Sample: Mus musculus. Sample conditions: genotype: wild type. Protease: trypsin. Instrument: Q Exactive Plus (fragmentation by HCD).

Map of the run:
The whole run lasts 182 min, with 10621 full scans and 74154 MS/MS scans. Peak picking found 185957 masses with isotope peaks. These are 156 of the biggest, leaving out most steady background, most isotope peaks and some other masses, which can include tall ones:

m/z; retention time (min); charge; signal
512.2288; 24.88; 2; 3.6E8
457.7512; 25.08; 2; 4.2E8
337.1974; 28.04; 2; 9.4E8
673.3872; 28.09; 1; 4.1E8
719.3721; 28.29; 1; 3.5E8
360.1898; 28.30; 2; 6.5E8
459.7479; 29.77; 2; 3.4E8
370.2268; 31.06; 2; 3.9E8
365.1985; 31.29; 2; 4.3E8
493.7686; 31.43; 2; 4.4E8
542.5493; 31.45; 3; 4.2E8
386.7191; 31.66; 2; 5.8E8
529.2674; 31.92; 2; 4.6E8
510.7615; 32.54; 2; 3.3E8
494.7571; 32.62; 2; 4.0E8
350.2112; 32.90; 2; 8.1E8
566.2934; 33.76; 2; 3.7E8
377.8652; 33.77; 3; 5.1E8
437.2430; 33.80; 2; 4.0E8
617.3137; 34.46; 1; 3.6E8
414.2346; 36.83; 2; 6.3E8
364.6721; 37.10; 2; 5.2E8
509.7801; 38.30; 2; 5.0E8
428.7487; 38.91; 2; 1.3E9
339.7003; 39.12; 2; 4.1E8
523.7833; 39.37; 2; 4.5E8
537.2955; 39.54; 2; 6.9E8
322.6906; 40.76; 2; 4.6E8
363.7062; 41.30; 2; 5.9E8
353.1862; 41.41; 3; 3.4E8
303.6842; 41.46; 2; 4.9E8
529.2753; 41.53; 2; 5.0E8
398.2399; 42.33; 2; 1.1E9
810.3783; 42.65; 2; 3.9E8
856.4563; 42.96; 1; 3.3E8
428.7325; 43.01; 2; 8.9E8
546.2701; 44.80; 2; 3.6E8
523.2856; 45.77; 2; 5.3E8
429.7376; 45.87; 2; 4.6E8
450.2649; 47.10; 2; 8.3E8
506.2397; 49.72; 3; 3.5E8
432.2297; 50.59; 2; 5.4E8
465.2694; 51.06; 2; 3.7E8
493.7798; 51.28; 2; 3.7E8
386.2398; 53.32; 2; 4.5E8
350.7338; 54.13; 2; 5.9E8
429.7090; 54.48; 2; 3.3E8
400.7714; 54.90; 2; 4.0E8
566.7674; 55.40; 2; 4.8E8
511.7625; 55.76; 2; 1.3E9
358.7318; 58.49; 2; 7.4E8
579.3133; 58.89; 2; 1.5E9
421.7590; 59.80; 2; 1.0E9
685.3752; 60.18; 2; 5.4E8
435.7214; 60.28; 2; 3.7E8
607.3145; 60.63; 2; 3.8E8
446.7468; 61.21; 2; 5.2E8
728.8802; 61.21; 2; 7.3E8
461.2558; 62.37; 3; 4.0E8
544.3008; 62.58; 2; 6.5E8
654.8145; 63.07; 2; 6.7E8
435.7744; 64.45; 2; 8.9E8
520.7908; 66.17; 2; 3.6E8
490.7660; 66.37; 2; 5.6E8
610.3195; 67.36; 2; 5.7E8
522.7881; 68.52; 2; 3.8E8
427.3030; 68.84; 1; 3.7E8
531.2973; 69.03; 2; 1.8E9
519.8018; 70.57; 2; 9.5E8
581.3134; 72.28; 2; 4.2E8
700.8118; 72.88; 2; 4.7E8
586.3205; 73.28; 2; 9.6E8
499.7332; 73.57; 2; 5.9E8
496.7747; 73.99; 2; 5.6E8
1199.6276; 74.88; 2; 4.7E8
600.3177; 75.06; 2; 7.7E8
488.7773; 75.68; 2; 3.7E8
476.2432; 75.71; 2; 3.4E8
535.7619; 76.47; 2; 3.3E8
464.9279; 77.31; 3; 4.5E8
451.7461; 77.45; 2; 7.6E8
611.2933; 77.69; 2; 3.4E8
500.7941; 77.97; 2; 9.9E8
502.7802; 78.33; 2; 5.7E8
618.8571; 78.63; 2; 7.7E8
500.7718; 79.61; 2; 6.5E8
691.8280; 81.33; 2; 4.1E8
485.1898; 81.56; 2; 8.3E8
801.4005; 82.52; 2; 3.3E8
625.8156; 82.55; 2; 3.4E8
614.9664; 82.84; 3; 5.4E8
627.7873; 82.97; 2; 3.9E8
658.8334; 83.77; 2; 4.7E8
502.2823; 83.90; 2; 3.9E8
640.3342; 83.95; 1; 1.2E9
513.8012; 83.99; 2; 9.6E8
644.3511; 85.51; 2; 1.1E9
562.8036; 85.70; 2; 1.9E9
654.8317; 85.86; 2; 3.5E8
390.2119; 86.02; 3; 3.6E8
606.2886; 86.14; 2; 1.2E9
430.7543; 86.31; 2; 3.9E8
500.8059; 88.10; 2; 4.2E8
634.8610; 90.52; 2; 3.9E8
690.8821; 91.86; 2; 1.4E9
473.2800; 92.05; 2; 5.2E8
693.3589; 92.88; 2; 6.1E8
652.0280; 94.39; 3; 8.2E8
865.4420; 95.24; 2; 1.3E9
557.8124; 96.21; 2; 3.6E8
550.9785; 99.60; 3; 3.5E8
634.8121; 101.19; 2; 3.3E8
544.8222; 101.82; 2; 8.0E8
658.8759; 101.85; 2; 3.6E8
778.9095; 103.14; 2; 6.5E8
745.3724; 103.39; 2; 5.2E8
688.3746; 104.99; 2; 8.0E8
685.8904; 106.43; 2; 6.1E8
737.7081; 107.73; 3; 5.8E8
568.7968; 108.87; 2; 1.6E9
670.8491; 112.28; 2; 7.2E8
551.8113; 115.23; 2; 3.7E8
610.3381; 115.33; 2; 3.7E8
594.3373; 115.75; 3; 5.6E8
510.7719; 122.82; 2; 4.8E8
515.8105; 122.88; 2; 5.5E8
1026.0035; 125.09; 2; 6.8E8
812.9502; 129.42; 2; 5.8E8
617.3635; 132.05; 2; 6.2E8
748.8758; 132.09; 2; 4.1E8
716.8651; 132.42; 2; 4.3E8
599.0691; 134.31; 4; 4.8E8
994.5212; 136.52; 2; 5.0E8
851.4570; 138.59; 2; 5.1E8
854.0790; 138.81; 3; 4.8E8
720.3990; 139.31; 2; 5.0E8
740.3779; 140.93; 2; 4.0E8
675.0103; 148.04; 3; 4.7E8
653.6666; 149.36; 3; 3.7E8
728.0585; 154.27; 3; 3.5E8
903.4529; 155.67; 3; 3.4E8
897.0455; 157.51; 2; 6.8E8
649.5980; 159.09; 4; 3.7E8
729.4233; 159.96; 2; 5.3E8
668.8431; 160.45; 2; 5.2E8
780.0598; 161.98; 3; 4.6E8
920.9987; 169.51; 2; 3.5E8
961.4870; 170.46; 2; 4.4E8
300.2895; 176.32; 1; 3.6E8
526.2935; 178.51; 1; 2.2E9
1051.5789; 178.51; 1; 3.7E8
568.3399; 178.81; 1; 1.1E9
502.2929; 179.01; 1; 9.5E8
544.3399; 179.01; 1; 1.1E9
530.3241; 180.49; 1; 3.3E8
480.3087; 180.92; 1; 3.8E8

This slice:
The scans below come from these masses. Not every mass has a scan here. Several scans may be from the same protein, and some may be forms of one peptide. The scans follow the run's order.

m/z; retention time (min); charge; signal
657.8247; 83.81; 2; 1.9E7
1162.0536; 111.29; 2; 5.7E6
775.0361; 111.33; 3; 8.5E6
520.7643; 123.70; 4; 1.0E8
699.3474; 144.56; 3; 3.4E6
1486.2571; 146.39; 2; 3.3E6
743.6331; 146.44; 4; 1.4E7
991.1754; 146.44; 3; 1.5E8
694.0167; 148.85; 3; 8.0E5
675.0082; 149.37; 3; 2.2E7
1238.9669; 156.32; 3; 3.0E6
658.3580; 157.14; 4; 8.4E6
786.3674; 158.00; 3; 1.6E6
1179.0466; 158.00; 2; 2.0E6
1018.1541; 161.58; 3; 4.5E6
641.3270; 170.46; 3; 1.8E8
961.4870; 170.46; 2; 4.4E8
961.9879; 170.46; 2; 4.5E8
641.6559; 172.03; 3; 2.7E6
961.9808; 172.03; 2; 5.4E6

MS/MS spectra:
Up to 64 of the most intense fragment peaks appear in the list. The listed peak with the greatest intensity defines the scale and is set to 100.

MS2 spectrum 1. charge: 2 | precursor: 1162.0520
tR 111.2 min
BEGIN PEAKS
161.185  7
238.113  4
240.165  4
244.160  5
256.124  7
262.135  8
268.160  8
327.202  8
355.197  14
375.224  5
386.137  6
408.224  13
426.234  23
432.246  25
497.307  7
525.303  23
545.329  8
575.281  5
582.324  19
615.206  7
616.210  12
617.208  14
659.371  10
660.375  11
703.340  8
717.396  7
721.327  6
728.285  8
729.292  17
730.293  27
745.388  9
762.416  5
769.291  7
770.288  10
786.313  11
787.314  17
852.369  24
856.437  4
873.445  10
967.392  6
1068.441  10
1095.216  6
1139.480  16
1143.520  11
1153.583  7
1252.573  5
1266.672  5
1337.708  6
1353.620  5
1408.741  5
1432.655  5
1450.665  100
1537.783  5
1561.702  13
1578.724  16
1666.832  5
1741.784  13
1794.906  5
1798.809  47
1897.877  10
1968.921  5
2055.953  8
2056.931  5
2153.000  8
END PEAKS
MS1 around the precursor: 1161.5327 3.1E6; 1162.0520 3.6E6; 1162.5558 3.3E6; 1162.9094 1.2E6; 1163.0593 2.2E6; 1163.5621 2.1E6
Shortlist:
#1 [Carbamidomethyl]-IPSAVGYQPTLATDMGTMQER	85%
Labelled peaks:
- a3, 327.202
- b3, 355.197
- b4-H2O, 408.224
- b4, 426.234
- a5, 497.307
- b5, 525.303
- PSAVGY internal, 575.281
- b6, 582.324
- a7, 717.396
- y6, 721.327
- b7, 745.388
- y7, 852.369
- b8, 873.445
- y8, 967.392
- y9, 1068.441
- y10, 1139.480
- y11, 1252.573
- y12, 1353.620
- y13-H2O, 1432.655
- y13, 1450.665
- y14-NH3, 1561.702
- y14, 1578.724
- y15, 1741.784
- y16, 1798.809
- y17, 1897.877
- y18, 1968.921
- y19, 2055.953
- y20, 2153.000

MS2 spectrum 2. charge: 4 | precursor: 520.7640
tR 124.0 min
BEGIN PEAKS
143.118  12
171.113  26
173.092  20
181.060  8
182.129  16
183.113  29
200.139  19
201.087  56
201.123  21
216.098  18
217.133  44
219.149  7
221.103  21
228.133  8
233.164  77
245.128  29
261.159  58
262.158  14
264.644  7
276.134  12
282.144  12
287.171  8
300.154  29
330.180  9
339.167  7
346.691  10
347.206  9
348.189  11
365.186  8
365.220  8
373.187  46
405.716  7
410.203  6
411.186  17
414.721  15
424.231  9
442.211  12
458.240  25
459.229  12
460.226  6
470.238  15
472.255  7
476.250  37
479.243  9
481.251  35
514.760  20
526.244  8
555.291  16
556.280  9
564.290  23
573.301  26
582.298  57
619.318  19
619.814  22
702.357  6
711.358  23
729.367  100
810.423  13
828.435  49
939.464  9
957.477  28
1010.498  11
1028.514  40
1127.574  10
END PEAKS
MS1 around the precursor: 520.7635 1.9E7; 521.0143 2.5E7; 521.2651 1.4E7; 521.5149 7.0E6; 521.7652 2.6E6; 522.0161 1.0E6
Shortlist:
#1 FLSQPFQVAEVFTGH[Carbamidomethyl]MGK	30%
Labelled peaks:
- a2, 233.164
- b2, 261.159
- VAE-H2O internal, 282.144
- VAE internal, 300.154
- b3-H2O, 330.180
- b3, 348.189
- QPF internal, 373.187
- b4-H2O, 458.240
- b4-NH3, 459.229
- PFQV internal, 472.255
- b4, 476.250
- b5-H2O, 555.291
- b5-NH3, 556.280
- b5, 573.301
- b6-H2O, 702.357

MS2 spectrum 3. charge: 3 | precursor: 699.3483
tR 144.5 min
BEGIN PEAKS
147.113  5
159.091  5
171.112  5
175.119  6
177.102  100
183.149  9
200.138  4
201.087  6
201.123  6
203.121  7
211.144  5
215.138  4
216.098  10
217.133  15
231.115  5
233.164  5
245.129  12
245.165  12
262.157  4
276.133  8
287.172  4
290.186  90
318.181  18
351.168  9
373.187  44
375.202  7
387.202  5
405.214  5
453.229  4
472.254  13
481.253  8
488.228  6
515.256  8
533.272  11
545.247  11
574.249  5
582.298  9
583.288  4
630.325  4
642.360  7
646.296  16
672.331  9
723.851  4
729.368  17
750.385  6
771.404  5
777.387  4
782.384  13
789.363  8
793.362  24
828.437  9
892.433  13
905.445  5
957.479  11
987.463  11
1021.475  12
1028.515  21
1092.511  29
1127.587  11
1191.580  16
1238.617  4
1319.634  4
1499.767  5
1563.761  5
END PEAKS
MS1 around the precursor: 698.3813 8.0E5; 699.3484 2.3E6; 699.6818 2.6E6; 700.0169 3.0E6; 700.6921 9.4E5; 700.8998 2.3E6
Shortlist:
#1 [Carbamidomethyl]-FLSQPFQVAEVFTGHM[Oxidation]GK	70%
Labelled peaks:
- y1, 147.113
- VA internal, 171.112
- a1, 177.102
- AE internal, 201.087
- LS internal, 201.123
- SQ internal, 216.098
- PF-CO internal, 217.133
- PF internal, 245.129
- FQ internal, 276.133
- y3-CH4SO, 287.172
- a2, 290.186
- b2, 318.181
- y3, 351.168
- QPF internal, 373.187
- FQV internal, 375.202
- b3-H2O, 387.202
- b3, 405.214
- PFQV internal, 472.254
- y5-CH4SO, 481.253
- y4, 488.228
- b4-H2O, 515.256
- b4, 533.272
- y5, 545.247
- y6-CH4SO, 582.298
- b5, 630.325
- y6, 646.296
- PFQVAE internal, 672.331
- y7-CH4SO, 729.368
- y14-CH4SO^2, 750.385
- b6, 777.387
- y14^2, 782.384
- y7, 793.362
- y8-CH4SO, 828.437
- y8, 892.433
- b7, 905.445
- y9-CH4SO, 957.479
- y9, 1021.475
- y10-CH4SO, 1028.515
- y10, 1092.511
- y11-CH4SO, 1127.587
- y11, 1191.580
- y12, 1319.634
- y14-CH4SO, 1499.767
- y14, 1563.761

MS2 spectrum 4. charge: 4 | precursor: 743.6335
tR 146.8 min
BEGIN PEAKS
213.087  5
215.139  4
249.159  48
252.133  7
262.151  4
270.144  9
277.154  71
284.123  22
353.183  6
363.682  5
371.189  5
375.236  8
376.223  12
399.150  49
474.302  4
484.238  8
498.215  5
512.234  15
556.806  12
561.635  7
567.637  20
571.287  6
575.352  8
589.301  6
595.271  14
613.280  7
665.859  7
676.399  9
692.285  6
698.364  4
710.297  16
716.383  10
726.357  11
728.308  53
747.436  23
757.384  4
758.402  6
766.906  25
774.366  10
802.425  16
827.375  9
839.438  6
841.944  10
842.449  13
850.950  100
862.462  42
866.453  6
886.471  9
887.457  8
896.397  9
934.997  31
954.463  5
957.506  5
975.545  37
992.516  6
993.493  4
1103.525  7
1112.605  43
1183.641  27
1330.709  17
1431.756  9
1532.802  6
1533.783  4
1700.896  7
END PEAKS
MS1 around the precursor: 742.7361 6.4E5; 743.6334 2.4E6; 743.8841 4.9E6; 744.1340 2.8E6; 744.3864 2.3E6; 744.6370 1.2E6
Shortlist:
#1 IYVPADDLTDPAPATTFAHLDATTVLSR	99%
Labelled peaks:
- DP internal, 213.087
- LT internal, 215.139
- a2, 249.159
- PAT-H2O internal, 252.133
- y2, 262.151
- PAT internal, 270.144
- b2, 277.154
- PAD internal, 284.123
- PATT internal, 371.189
- y3, 375.236
- b3, 376.223
- PADD internal, 399.150
- y4, 474.302
- PADDL internal, 512.234
- y10^2, 556.806
- y16^3, 567.637
- y5, 575.352
- PATTFA internal, 589.301
- PADDLT internal, 613.280
- y12^2, 665.859
- y6, 676.399
- y13^2, 716.383
- y7, 747.436
- y14^2, 766.906
- b7, 774.366
- y15^2, 802.425
- y16-H2O^2, 841.944
- y16-H2O^2+i, 842.449
- y16^2, 850.950
- y8, 862.462
- y17^2, 886.471
- b8, 887.457
- y18^2, 934.997
- y9, 975.545
- y19^2, 992.516
- b10, 1103.525
- y10, 1112.605
- y11, 1183.641
- y12, 1330.709
- y13, 1431.756
- y14, 1532.802
- y16, 1700.896

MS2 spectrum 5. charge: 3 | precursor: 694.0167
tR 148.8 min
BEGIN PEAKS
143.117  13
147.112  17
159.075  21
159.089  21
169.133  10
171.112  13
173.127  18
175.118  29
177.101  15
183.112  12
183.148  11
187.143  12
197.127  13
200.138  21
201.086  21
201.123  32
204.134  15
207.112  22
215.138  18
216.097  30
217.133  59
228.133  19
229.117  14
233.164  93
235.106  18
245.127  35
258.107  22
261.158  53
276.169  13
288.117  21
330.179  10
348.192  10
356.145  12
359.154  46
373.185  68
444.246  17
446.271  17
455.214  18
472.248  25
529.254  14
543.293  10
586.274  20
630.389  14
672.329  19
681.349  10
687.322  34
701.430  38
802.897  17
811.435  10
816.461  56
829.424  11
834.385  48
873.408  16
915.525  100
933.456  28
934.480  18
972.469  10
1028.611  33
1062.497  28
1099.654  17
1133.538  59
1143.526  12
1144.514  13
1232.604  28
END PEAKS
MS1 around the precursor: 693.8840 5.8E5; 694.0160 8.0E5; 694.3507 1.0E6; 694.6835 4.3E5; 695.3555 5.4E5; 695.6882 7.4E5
Shortlist:
#1 FLSQPFQVAEVFTGH[Carbamidomethyl]MGK	65%
#2 FLSQPFQVAEVFTGHM[Carbamidomethyl]GK	5%
Labelled peaks, taking the likeliest candidate:
- y1, 147.112
- y2, 204.134
- a2, 233.164
- b2, 261.158
- b3-H2O, 330.179
- b3, 348.192
- QPF internal, 373.185
- y4, 529.254
- PFQVA internal, 543.293
- y5, 586.274
- y12-NH3^2, 672.329
- y6, 687.322
- y14^2, 802.897
- y7, 834.385
- y8, 933.456
- y9, 1062.497
- y10, 1133.538
- y11, 1232.604

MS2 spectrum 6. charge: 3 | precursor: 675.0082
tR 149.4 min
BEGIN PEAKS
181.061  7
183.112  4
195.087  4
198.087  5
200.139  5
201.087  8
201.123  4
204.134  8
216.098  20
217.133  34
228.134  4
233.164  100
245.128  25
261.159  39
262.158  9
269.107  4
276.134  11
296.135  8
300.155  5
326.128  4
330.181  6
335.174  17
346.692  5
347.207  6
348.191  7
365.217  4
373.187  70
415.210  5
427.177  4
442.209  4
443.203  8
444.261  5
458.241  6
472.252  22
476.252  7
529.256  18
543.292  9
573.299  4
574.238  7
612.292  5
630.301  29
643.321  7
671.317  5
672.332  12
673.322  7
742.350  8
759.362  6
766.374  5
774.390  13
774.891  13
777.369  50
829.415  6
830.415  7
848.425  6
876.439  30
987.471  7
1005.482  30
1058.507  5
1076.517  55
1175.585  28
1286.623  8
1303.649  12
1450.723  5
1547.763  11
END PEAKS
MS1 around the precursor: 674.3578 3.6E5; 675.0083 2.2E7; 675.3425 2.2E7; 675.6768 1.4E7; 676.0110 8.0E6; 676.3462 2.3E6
Shortlist:
#1 FLSQPFQVAEVFTGHMGK	99%
Labelled peaks:
- LS-H2O internal, 183.112
- GH internal, 195.087
- SQ-H2O internal, 198.087
- QV-CO internal, 200.139
- AE internal, 201.087
- LS internal, 201.123
- y2, 204.134
- SQ internal, 216.098
- PF-CO internal, 217.133
- QV internal, 228.134
- a2, 233.164
- PF internal, 245.128
- b2, 261.159
- HM internal, 269.107
- FQ internal, 276.134
- TGH internal, 296.135
- VAE internal, 300.155
- GHM internal, 326.128
- b3-H2O, 330.181
- y3, 335.174
- b3, 348.191
- QPF internal, 373.187
- TGHM internal, 427.177
- FTGH internal, 443.203
- b4-H2O, 458.241
- PFQV internal, 472.252
- b4, 476.252
- y5, 529.256
- PFQVA internal, 543.292
- b5, 573.299
- y6-H2O, 612.292
- y6, 630.301
- y12-H2O^2, 643.321
- PFQVAE internal, 672.332
- y7-H2O, 759.362
- y14^2, 774.390
- y14^2+i, 774.891
- y7, 777.369
- y15-H2O^2, 829.415
- b7-H2O, 830.415
- b7, 848.425
- y8, 876.439
- y9-H2O, 987.471
- y9, 1005.482
- y10-H2O, 1058.507
- y10, 1076.517
- y11, 1175.585
- y12-NH3, 1286.623
- y12, 1303.649
- y13, 1450.723
- y14, 1547.763

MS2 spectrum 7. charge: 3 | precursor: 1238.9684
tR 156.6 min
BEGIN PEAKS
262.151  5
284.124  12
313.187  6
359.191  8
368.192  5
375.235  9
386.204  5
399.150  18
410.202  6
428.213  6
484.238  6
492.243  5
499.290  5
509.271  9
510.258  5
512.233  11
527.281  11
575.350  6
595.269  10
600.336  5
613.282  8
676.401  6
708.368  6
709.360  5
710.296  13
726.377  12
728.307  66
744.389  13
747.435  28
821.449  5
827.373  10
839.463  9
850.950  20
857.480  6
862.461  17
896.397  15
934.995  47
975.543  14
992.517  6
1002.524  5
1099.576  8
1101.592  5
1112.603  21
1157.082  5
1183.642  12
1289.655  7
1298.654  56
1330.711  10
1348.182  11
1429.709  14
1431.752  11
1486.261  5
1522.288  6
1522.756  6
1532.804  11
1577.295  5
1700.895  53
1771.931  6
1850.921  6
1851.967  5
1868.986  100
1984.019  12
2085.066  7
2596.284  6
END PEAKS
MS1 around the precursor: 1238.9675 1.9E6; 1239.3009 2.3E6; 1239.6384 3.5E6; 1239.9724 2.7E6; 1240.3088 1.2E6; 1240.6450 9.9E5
Against scan 4, the neutral mass is about 743.38 Da heavier. The peaks in common include scan 4's y11, y12, y13, y14, y16, y16^2, y18^2 and y19^2.
Shortlist:
#1 GSITSVQAIYVPADDLTDPAPATTFAHLDATTVLSR	99%
Labelled peaks:
- y2, 262.151
- PAD internal, 284.124
- QAI internal, 313.187
- b4, 359.191
- y3, 375.235
- SVQA internal, 386.204
- PADD internal, 399.150
- b5-H2O, 428.213
- PADDL internal, 512.233
- b6-H2O, 527.281
- y5, 575.350
- PADDLT internal, 613.282
- y6, 676.401
- b8-H2O, 726.377
- b8, 744.389
- y7, 747.435
- b9-H2O, 839.463
- y16^2, 850.950
- y8, 862.461
- y18^2, 934.995
- y9, 975.543
- y19^2, 992.517
- b10-H2O, 1002.524
- y21^2, 1099.576
- b11-H2O, 1101.592
- y10, 1112.603
- y22^2, 1157.082
- y11, 1183.642
- y25^2, 1298.654
- y12, 1330.711
- y26^2, 1348.182
- y27^2, 1429.709
- y13, 1431.752
- y28^2, 1486.261
- y14, 1532.804
- y30-NH3^2, 1577.295
- y16, 1700.895
- y17, 1771.931
- y18-NH3, 1851.967
- y18, 1868.986
- y19, 1984.019
- y20, 2085.066
- y25, 2596.284

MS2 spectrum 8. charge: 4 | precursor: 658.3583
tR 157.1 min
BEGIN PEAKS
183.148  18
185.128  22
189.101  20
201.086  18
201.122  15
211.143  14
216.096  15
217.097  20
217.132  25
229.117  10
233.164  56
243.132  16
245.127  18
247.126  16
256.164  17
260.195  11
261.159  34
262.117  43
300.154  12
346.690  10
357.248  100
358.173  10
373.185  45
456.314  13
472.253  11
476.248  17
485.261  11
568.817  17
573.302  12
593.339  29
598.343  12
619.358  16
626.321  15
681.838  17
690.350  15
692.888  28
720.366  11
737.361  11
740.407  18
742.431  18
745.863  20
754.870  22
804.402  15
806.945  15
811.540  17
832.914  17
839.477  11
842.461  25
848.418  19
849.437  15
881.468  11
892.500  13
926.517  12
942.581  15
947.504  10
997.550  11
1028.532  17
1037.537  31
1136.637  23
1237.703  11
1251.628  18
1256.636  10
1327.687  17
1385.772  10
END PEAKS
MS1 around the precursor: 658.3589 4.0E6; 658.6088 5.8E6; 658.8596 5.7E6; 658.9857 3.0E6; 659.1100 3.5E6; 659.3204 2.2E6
Compared with scan 6, this peptide measures about 607.40 Da heavier. Shared peaks include scan 6's b2, b4, b5 and b7. Shifted by that mass: scan 6's y2 to 811.540 (y7 here), y3 to 942.581 (y8 here), y6 to 1237.703 (y11 here).
Shortlist:
#1 FLSQPFQVAEVFTGHMGK[Carbamidomethyl]LVPLK	70%
Labelled peaks:
- a2, 233.164
- y2, 260.195
- b2, 261.159
- VAE internal, 300.154
- y3, 357.248
- QPF internal, 373.185
- y4, 456.314
- PFQV internal, 472.253
- b4, 476.248
- b5, 573.302
- y11^2, 619.358
- y12^2, 692.888
- b6, 720.366
- y13^2, 742.431
- y14^2, 806.945
- y7, 811.540
- y15^2, 842.461
- b7, 848.418
- y8, 942.581
- b8, 947.504
- y11, 1237.703

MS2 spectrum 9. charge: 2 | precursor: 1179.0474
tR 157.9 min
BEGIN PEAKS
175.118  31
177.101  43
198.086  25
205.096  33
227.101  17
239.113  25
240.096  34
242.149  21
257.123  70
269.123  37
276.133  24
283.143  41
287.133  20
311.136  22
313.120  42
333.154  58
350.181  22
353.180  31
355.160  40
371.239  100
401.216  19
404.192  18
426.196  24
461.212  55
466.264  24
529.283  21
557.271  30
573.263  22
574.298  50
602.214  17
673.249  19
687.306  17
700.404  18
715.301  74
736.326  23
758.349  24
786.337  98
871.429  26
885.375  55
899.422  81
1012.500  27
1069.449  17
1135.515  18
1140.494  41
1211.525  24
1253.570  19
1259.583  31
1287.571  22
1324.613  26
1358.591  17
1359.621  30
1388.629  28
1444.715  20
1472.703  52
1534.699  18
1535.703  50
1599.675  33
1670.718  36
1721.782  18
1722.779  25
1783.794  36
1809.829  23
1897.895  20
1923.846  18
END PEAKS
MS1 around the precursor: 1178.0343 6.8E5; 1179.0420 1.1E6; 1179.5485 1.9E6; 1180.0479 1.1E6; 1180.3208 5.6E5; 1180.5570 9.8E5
Shortlist:
#1 GFQQILAGEYDHLPEQAFYM	99%
Labelled peaks:
- a2, 177.101
- b2, 205.096
- LAG internal, 242.149
- y2, 313.120
- b3, 333.154
- PEQ internal, 355.160
- FQQ internal, 404.192
- PEQA internal, 426.196
- b4, 461.212
- b5-NH3, 557.271
- PEQAF internal, 573.263
- b5, 574.298
- PEQAFY internal, 736.326
- y7, 885.375
- y9, 1135.515
- b12, 1359.621
- a13, 1444.715
- b13, 1472.703
- y13, 1599.675
- y14, 1670.718
- y15, 1783.794
- b16-NH3, 1809.829
- b17, 1897.895

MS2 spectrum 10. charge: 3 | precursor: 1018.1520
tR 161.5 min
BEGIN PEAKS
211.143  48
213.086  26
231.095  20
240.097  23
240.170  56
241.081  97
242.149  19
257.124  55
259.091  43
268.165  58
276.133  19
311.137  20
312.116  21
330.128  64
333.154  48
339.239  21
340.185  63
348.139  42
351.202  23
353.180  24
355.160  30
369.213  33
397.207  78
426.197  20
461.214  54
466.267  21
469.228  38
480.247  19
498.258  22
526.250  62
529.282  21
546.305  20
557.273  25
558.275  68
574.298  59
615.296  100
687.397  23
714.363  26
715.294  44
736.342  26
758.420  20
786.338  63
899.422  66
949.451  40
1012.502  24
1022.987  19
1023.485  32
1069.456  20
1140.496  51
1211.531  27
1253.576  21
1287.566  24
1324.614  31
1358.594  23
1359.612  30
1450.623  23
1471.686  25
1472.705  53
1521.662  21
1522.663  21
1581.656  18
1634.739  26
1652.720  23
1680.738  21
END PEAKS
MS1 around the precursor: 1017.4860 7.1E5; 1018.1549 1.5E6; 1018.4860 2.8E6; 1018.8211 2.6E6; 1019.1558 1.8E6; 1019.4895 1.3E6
Compared with scan 9, this peptide measures about 695.35 Da heavier. Shared peaks include scan 9's b3, b4, b5, b12 and b13.
Shortlist:
#1 GFQQILAGEYDHLPEQAFYMVGPIEEA	90%
Labelled peaks:
- LAG internal, 242.149
- GPI internal, 268.165
- y3-H2O, 330.128
- b3, 333.154
- LPE internal, 340.185
- y3, 348.139
- PEQ internal, 355.160
- GPIE internal, 397.207
- PEQA internal, 426.197
- b4, 461.214
- PIEE internal, 469.228
- a5, 546.305
- b5-NH3, 557.273
- y5, 558.275
- b5, 574.298
- y6, 615.296
- y7, 714.363
- b7, 758.420
- b17^2, 949.451
- b18^2, 1022.987
- b18^2+i, 1023.485
- b12, 1359.612
- b13, 1472.705

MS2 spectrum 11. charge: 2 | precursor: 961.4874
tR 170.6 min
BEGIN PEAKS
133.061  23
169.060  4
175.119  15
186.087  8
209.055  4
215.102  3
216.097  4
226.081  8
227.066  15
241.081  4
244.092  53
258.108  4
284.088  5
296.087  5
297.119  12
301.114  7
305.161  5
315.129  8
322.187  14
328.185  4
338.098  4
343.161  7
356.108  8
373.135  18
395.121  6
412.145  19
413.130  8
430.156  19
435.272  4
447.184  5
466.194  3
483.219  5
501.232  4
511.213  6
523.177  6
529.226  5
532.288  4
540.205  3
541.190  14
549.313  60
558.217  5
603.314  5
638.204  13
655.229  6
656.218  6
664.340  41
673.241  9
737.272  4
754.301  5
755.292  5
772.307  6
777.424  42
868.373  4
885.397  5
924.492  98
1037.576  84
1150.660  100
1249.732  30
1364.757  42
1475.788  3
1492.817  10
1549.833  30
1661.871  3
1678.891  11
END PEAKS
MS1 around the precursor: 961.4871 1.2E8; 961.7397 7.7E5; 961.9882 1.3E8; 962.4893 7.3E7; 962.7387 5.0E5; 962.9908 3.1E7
Shortlist:
#1 DQEGQDVLLFIDNIFR	99%
Labelled peaks:
- y1, 175.119
- GQ internal, 186.087
- DV internal, 215.102
- a2, 216.097
- b2-H2O, 226.081
- b2-NH3, 227.066
- b2, 244.092
- QE internal, 258.108
- QEG-H2O internal, 297.119
- GQD internal, 301.114
- y2-NH3, 305.161
- QEG internal, 315.129
- y2, 322.187
- DVL internal, 328.185
- QDV internal, 343.161
- b3-NH3, 356.108
- b3, 373.135
- b4-H2O, 412.145
- b4-NH3, 413.130
- b4, 430.156
- y3, 435.272
- y4-NH3, 532.288
- b5-H2O, 540.205
- b5-NH3, 541.190
- y4, 549.313
- b5, 558.217
- b6-H2O, 655.229
- b6-NH3, 656.218
- y5, 664.340
- b6, 673.241
- b7-H2O, 754.301
- b7, 772.307
- y6, 777.424
- b8-NH3, 868.373
- b8, 885.397
- y7, 924.492
- y8, 1037.576
- y9, 1150.660
- y10, 1249.732
- y11, 1364.757
- y12-NH3, 1475.788
- y12, 1492.817
- y13, 1549.833
- y14, 1678.891

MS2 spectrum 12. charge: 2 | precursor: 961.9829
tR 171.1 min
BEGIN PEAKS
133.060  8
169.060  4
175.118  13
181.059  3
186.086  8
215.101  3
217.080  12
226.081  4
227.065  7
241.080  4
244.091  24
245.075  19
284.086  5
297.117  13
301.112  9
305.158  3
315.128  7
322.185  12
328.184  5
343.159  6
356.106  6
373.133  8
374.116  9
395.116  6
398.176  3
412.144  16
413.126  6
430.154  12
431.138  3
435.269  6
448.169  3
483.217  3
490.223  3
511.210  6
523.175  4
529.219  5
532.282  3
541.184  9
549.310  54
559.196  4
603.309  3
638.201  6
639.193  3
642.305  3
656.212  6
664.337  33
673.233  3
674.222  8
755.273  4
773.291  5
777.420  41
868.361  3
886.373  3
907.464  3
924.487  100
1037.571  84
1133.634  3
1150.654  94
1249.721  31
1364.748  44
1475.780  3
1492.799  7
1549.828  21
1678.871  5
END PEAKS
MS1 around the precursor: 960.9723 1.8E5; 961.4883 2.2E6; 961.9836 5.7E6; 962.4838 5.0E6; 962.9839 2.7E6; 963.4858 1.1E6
Relative to scan 11, the neutral mass is about 0.99 Da heavier. The peaks in common include that scan's y7, y8, y9, y10, y11, y12, y13 and y14. Shifted by that mass: that scan's b4 to 431.138, b5 to 559.196, b6 to 674.222, b7 to 773.291, b8 to 886.373.
Shortlist:
#1 DQ[Deamidated]EGQDVLLFIDNIFR	95%
Labelled peaks:
- y1, 175.118
- GQ internal, 186.086
- DV internal, 215.101
- a2, 217.080
- b2-H2O, 227.065
- QD internal, 244.091
- b2, 245.075
- EGQ-H2O internal, 297.117
- GQD internal, 301.112
- y2-NH3, 305.158
- EGQ internal, 315.128
- y2, 322.185
- DVL internal, 328.184
- QDV internal, 343.159
- b3-H2O, 356.106
- b3, 374.116
- b4-H2O, 413.126
- EGQD internal, 430.154
- b4, 431.138
- y3, 435.269
- FIDN internal, 490.223
- y4-NH3, 532.282
- b5-H2O, 541.184
- y4, 549.310
- b5, 559.196
- b6-H2O, 656.212
- y5, 664.337
- b6, 674.222
- b7-H2O, 755.273
- b7, 773.291
- y6, 777.420
- b8-H2O, 868.361
- b8, 886.373
- y7-NH3, 907.464
- y7, 924.487
- y8, 1037.571
- y9-NH3, 1133.634
- y9, 1150.654
- y10, 1249.721
- y11, 1364.748
- y12-NH3, 1475.780
- y12, 1492.799
- y13, 1549.828
- y14, 1678.871

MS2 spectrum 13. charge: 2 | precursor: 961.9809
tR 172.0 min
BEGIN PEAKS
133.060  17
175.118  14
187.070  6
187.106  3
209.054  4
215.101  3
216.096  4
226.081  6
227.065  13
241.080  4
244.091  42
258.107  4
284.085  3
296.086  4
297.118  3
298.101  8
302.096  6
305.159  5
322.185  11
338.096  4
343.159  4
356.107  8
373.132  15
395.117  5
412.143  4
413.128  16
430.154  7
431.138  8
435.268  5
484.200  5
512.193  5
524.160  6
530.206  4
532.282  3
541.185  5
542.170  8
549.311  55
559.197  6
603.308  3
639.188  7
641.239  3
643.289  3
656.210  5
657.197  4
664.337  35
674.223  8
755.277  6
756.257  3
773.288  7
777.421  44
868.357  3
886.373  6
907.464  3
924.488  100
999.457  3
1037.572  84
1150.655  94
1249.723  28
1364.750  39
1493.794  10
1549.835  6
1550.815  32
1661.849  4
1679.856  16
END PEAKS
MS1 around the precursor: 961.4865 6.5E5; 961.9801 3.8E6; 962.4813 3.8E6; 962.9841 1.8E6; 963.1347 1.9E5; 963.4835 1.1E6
The same precursor as scan 12. A modification may sit on another residue here, which would move the fragments between the two sites. The peaks in common include scan 12's y4, y5, y6, y7, y8, y9, y10 and y11.
Shortlist:
#1 DQEGQ[Deamidated]DVLLFIDNIFR	99%
Labelled peaks:
- y1, 175.118
- EG internal, 187.070
- DV-CO internal, 187.106
- DV internal, 215.101
- a2, 216.096
- b2-H2O, 226.081
- b2-NH3, 227.065
- b2, 244.091
- QE internal, 258.107
- GQ[Deamidated]D internal, 302.096
- y2-NH3, 305.159
- y2, 322.185
- IDN internal, 343.159
- b3-NH3, 356.107
- b3, 373.132
- b4-H2O, 412.143
- b4-NH3, 413.128
- b4, 430.154
- EGQ[Deamidated]D internal, 431.138
- y3, 435.268
- y4-NH3, 532.282
- b5-H2O, 541.185
- b5-NH3, 542.170
- y4, 549.311
- b5, 559.197
- b6-H2O, 656.210
- b6-NH3, 657.197
- y5, 664.337
- b6, 674.223
- b7-H2O, 755.277
- b7-NH3, 756.257
- b7, 773.288
- y6, 777.421
- b8-H2O, 868.357
- b8, 886.373
- y7-NH3, 907.464
- y7, 924.488
- b9, 999.457
- y8, 1037.572
- y9, 1150.655
- y10, 1249.723
- y11, 1364.750
- y12, 1493.794
- y13, 1550.815
- y14-H2O, 1661.849
- y14, 1679.856

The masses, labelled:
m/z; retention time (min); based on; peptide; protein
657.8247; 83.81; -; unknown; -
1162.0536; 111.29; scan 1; [Carbamidomethyl]-IPSAVGYQPTLATDMGTMQER; Atp5f1b
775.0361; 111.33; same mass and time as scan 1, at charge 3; [Carbamidomethyl]-IPSAVGYQPTLATDMGTMQER; Atp5f1b
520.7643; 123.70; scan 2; FLSQPFQVAEVFTGH[Carbamidomethyl]MGK (only a guess); Atp5f1b, if the peptide is right
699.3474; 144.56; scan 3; [Carbamidomethyl]-FLSQPFQVAEVFTGHM[Oxidation]GK (uncertain); Atp5f1b, if the peptide is right
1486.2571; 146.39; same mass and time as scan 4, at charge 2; IYVPADDLTDPAPATTFAHLDATTVLSR; Atp5f1b
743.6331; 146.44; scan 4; IYVPADDLTDPAPATTFAHLDATTVLSR; Atp5f1b
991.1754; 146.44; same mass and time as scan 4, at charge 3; IYVPADDLTDPAPATTFAHLDATTVLSR; Atp5f1b
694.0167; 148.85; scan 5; FLSQPFQVAEVFTGH[Carbamidomethyl]MGK (uncertain); Atp5f1b, if the peptide is right
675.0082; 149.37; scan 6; FLSQPFQVAEVFTGHMGK; Atp5f1b
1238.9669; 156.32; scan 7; GSITSVQAIYVPADDLTDPAPATTFAHLDATTVLSR; Atp5f1b
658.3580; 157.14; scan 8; FLSQPFQVAEVFTGHMGK[Carbamidomethyl]LVPLK (uncertain); Atp5f1b, if the peptide is right
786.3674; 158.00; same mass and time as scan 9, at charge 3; GFQQILAGEYDHLPEQAFYM; Atp5f1b
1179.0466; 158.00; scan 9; GFQQILAGEYDHLPEQAFYM; Atp5f1b
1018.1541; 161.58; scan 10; GFQQILAGEYDHLPEQAFYMVGPIEEA; Atp5f1b
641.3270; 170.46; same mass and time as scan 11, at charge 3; DQEGQDVLLFIDNIFR; Atp5f1b
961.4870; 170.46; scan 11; DQEGQDVLLFIDNIFR; Atp5f1b
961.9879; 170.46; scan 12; DQ[Deamidated]EGQDVLLFIDNIFR; Atp5f1b
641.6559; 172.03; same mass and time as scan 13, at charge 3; DQEGQ[Deamidated]DVLLFIDNIFR; Atp5f1b
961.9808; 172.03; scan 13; DQEGQ[Deamidated]DVLLFIDNIFR; Atp5f1b

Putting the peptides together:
- Scans 1, 4, 6, 7, 9, 10, 11, 12 and 13: 7 peptides of ATP synthase F(1) complex catalytic subunit beta, mitochondrial (Atp5f1b, P56480). These scans cover residues 295-310, 325-345, 352-387, 463-480 and 490-516 of its 529 residues. Scans 2, 3, 5 and 8 may belong here too.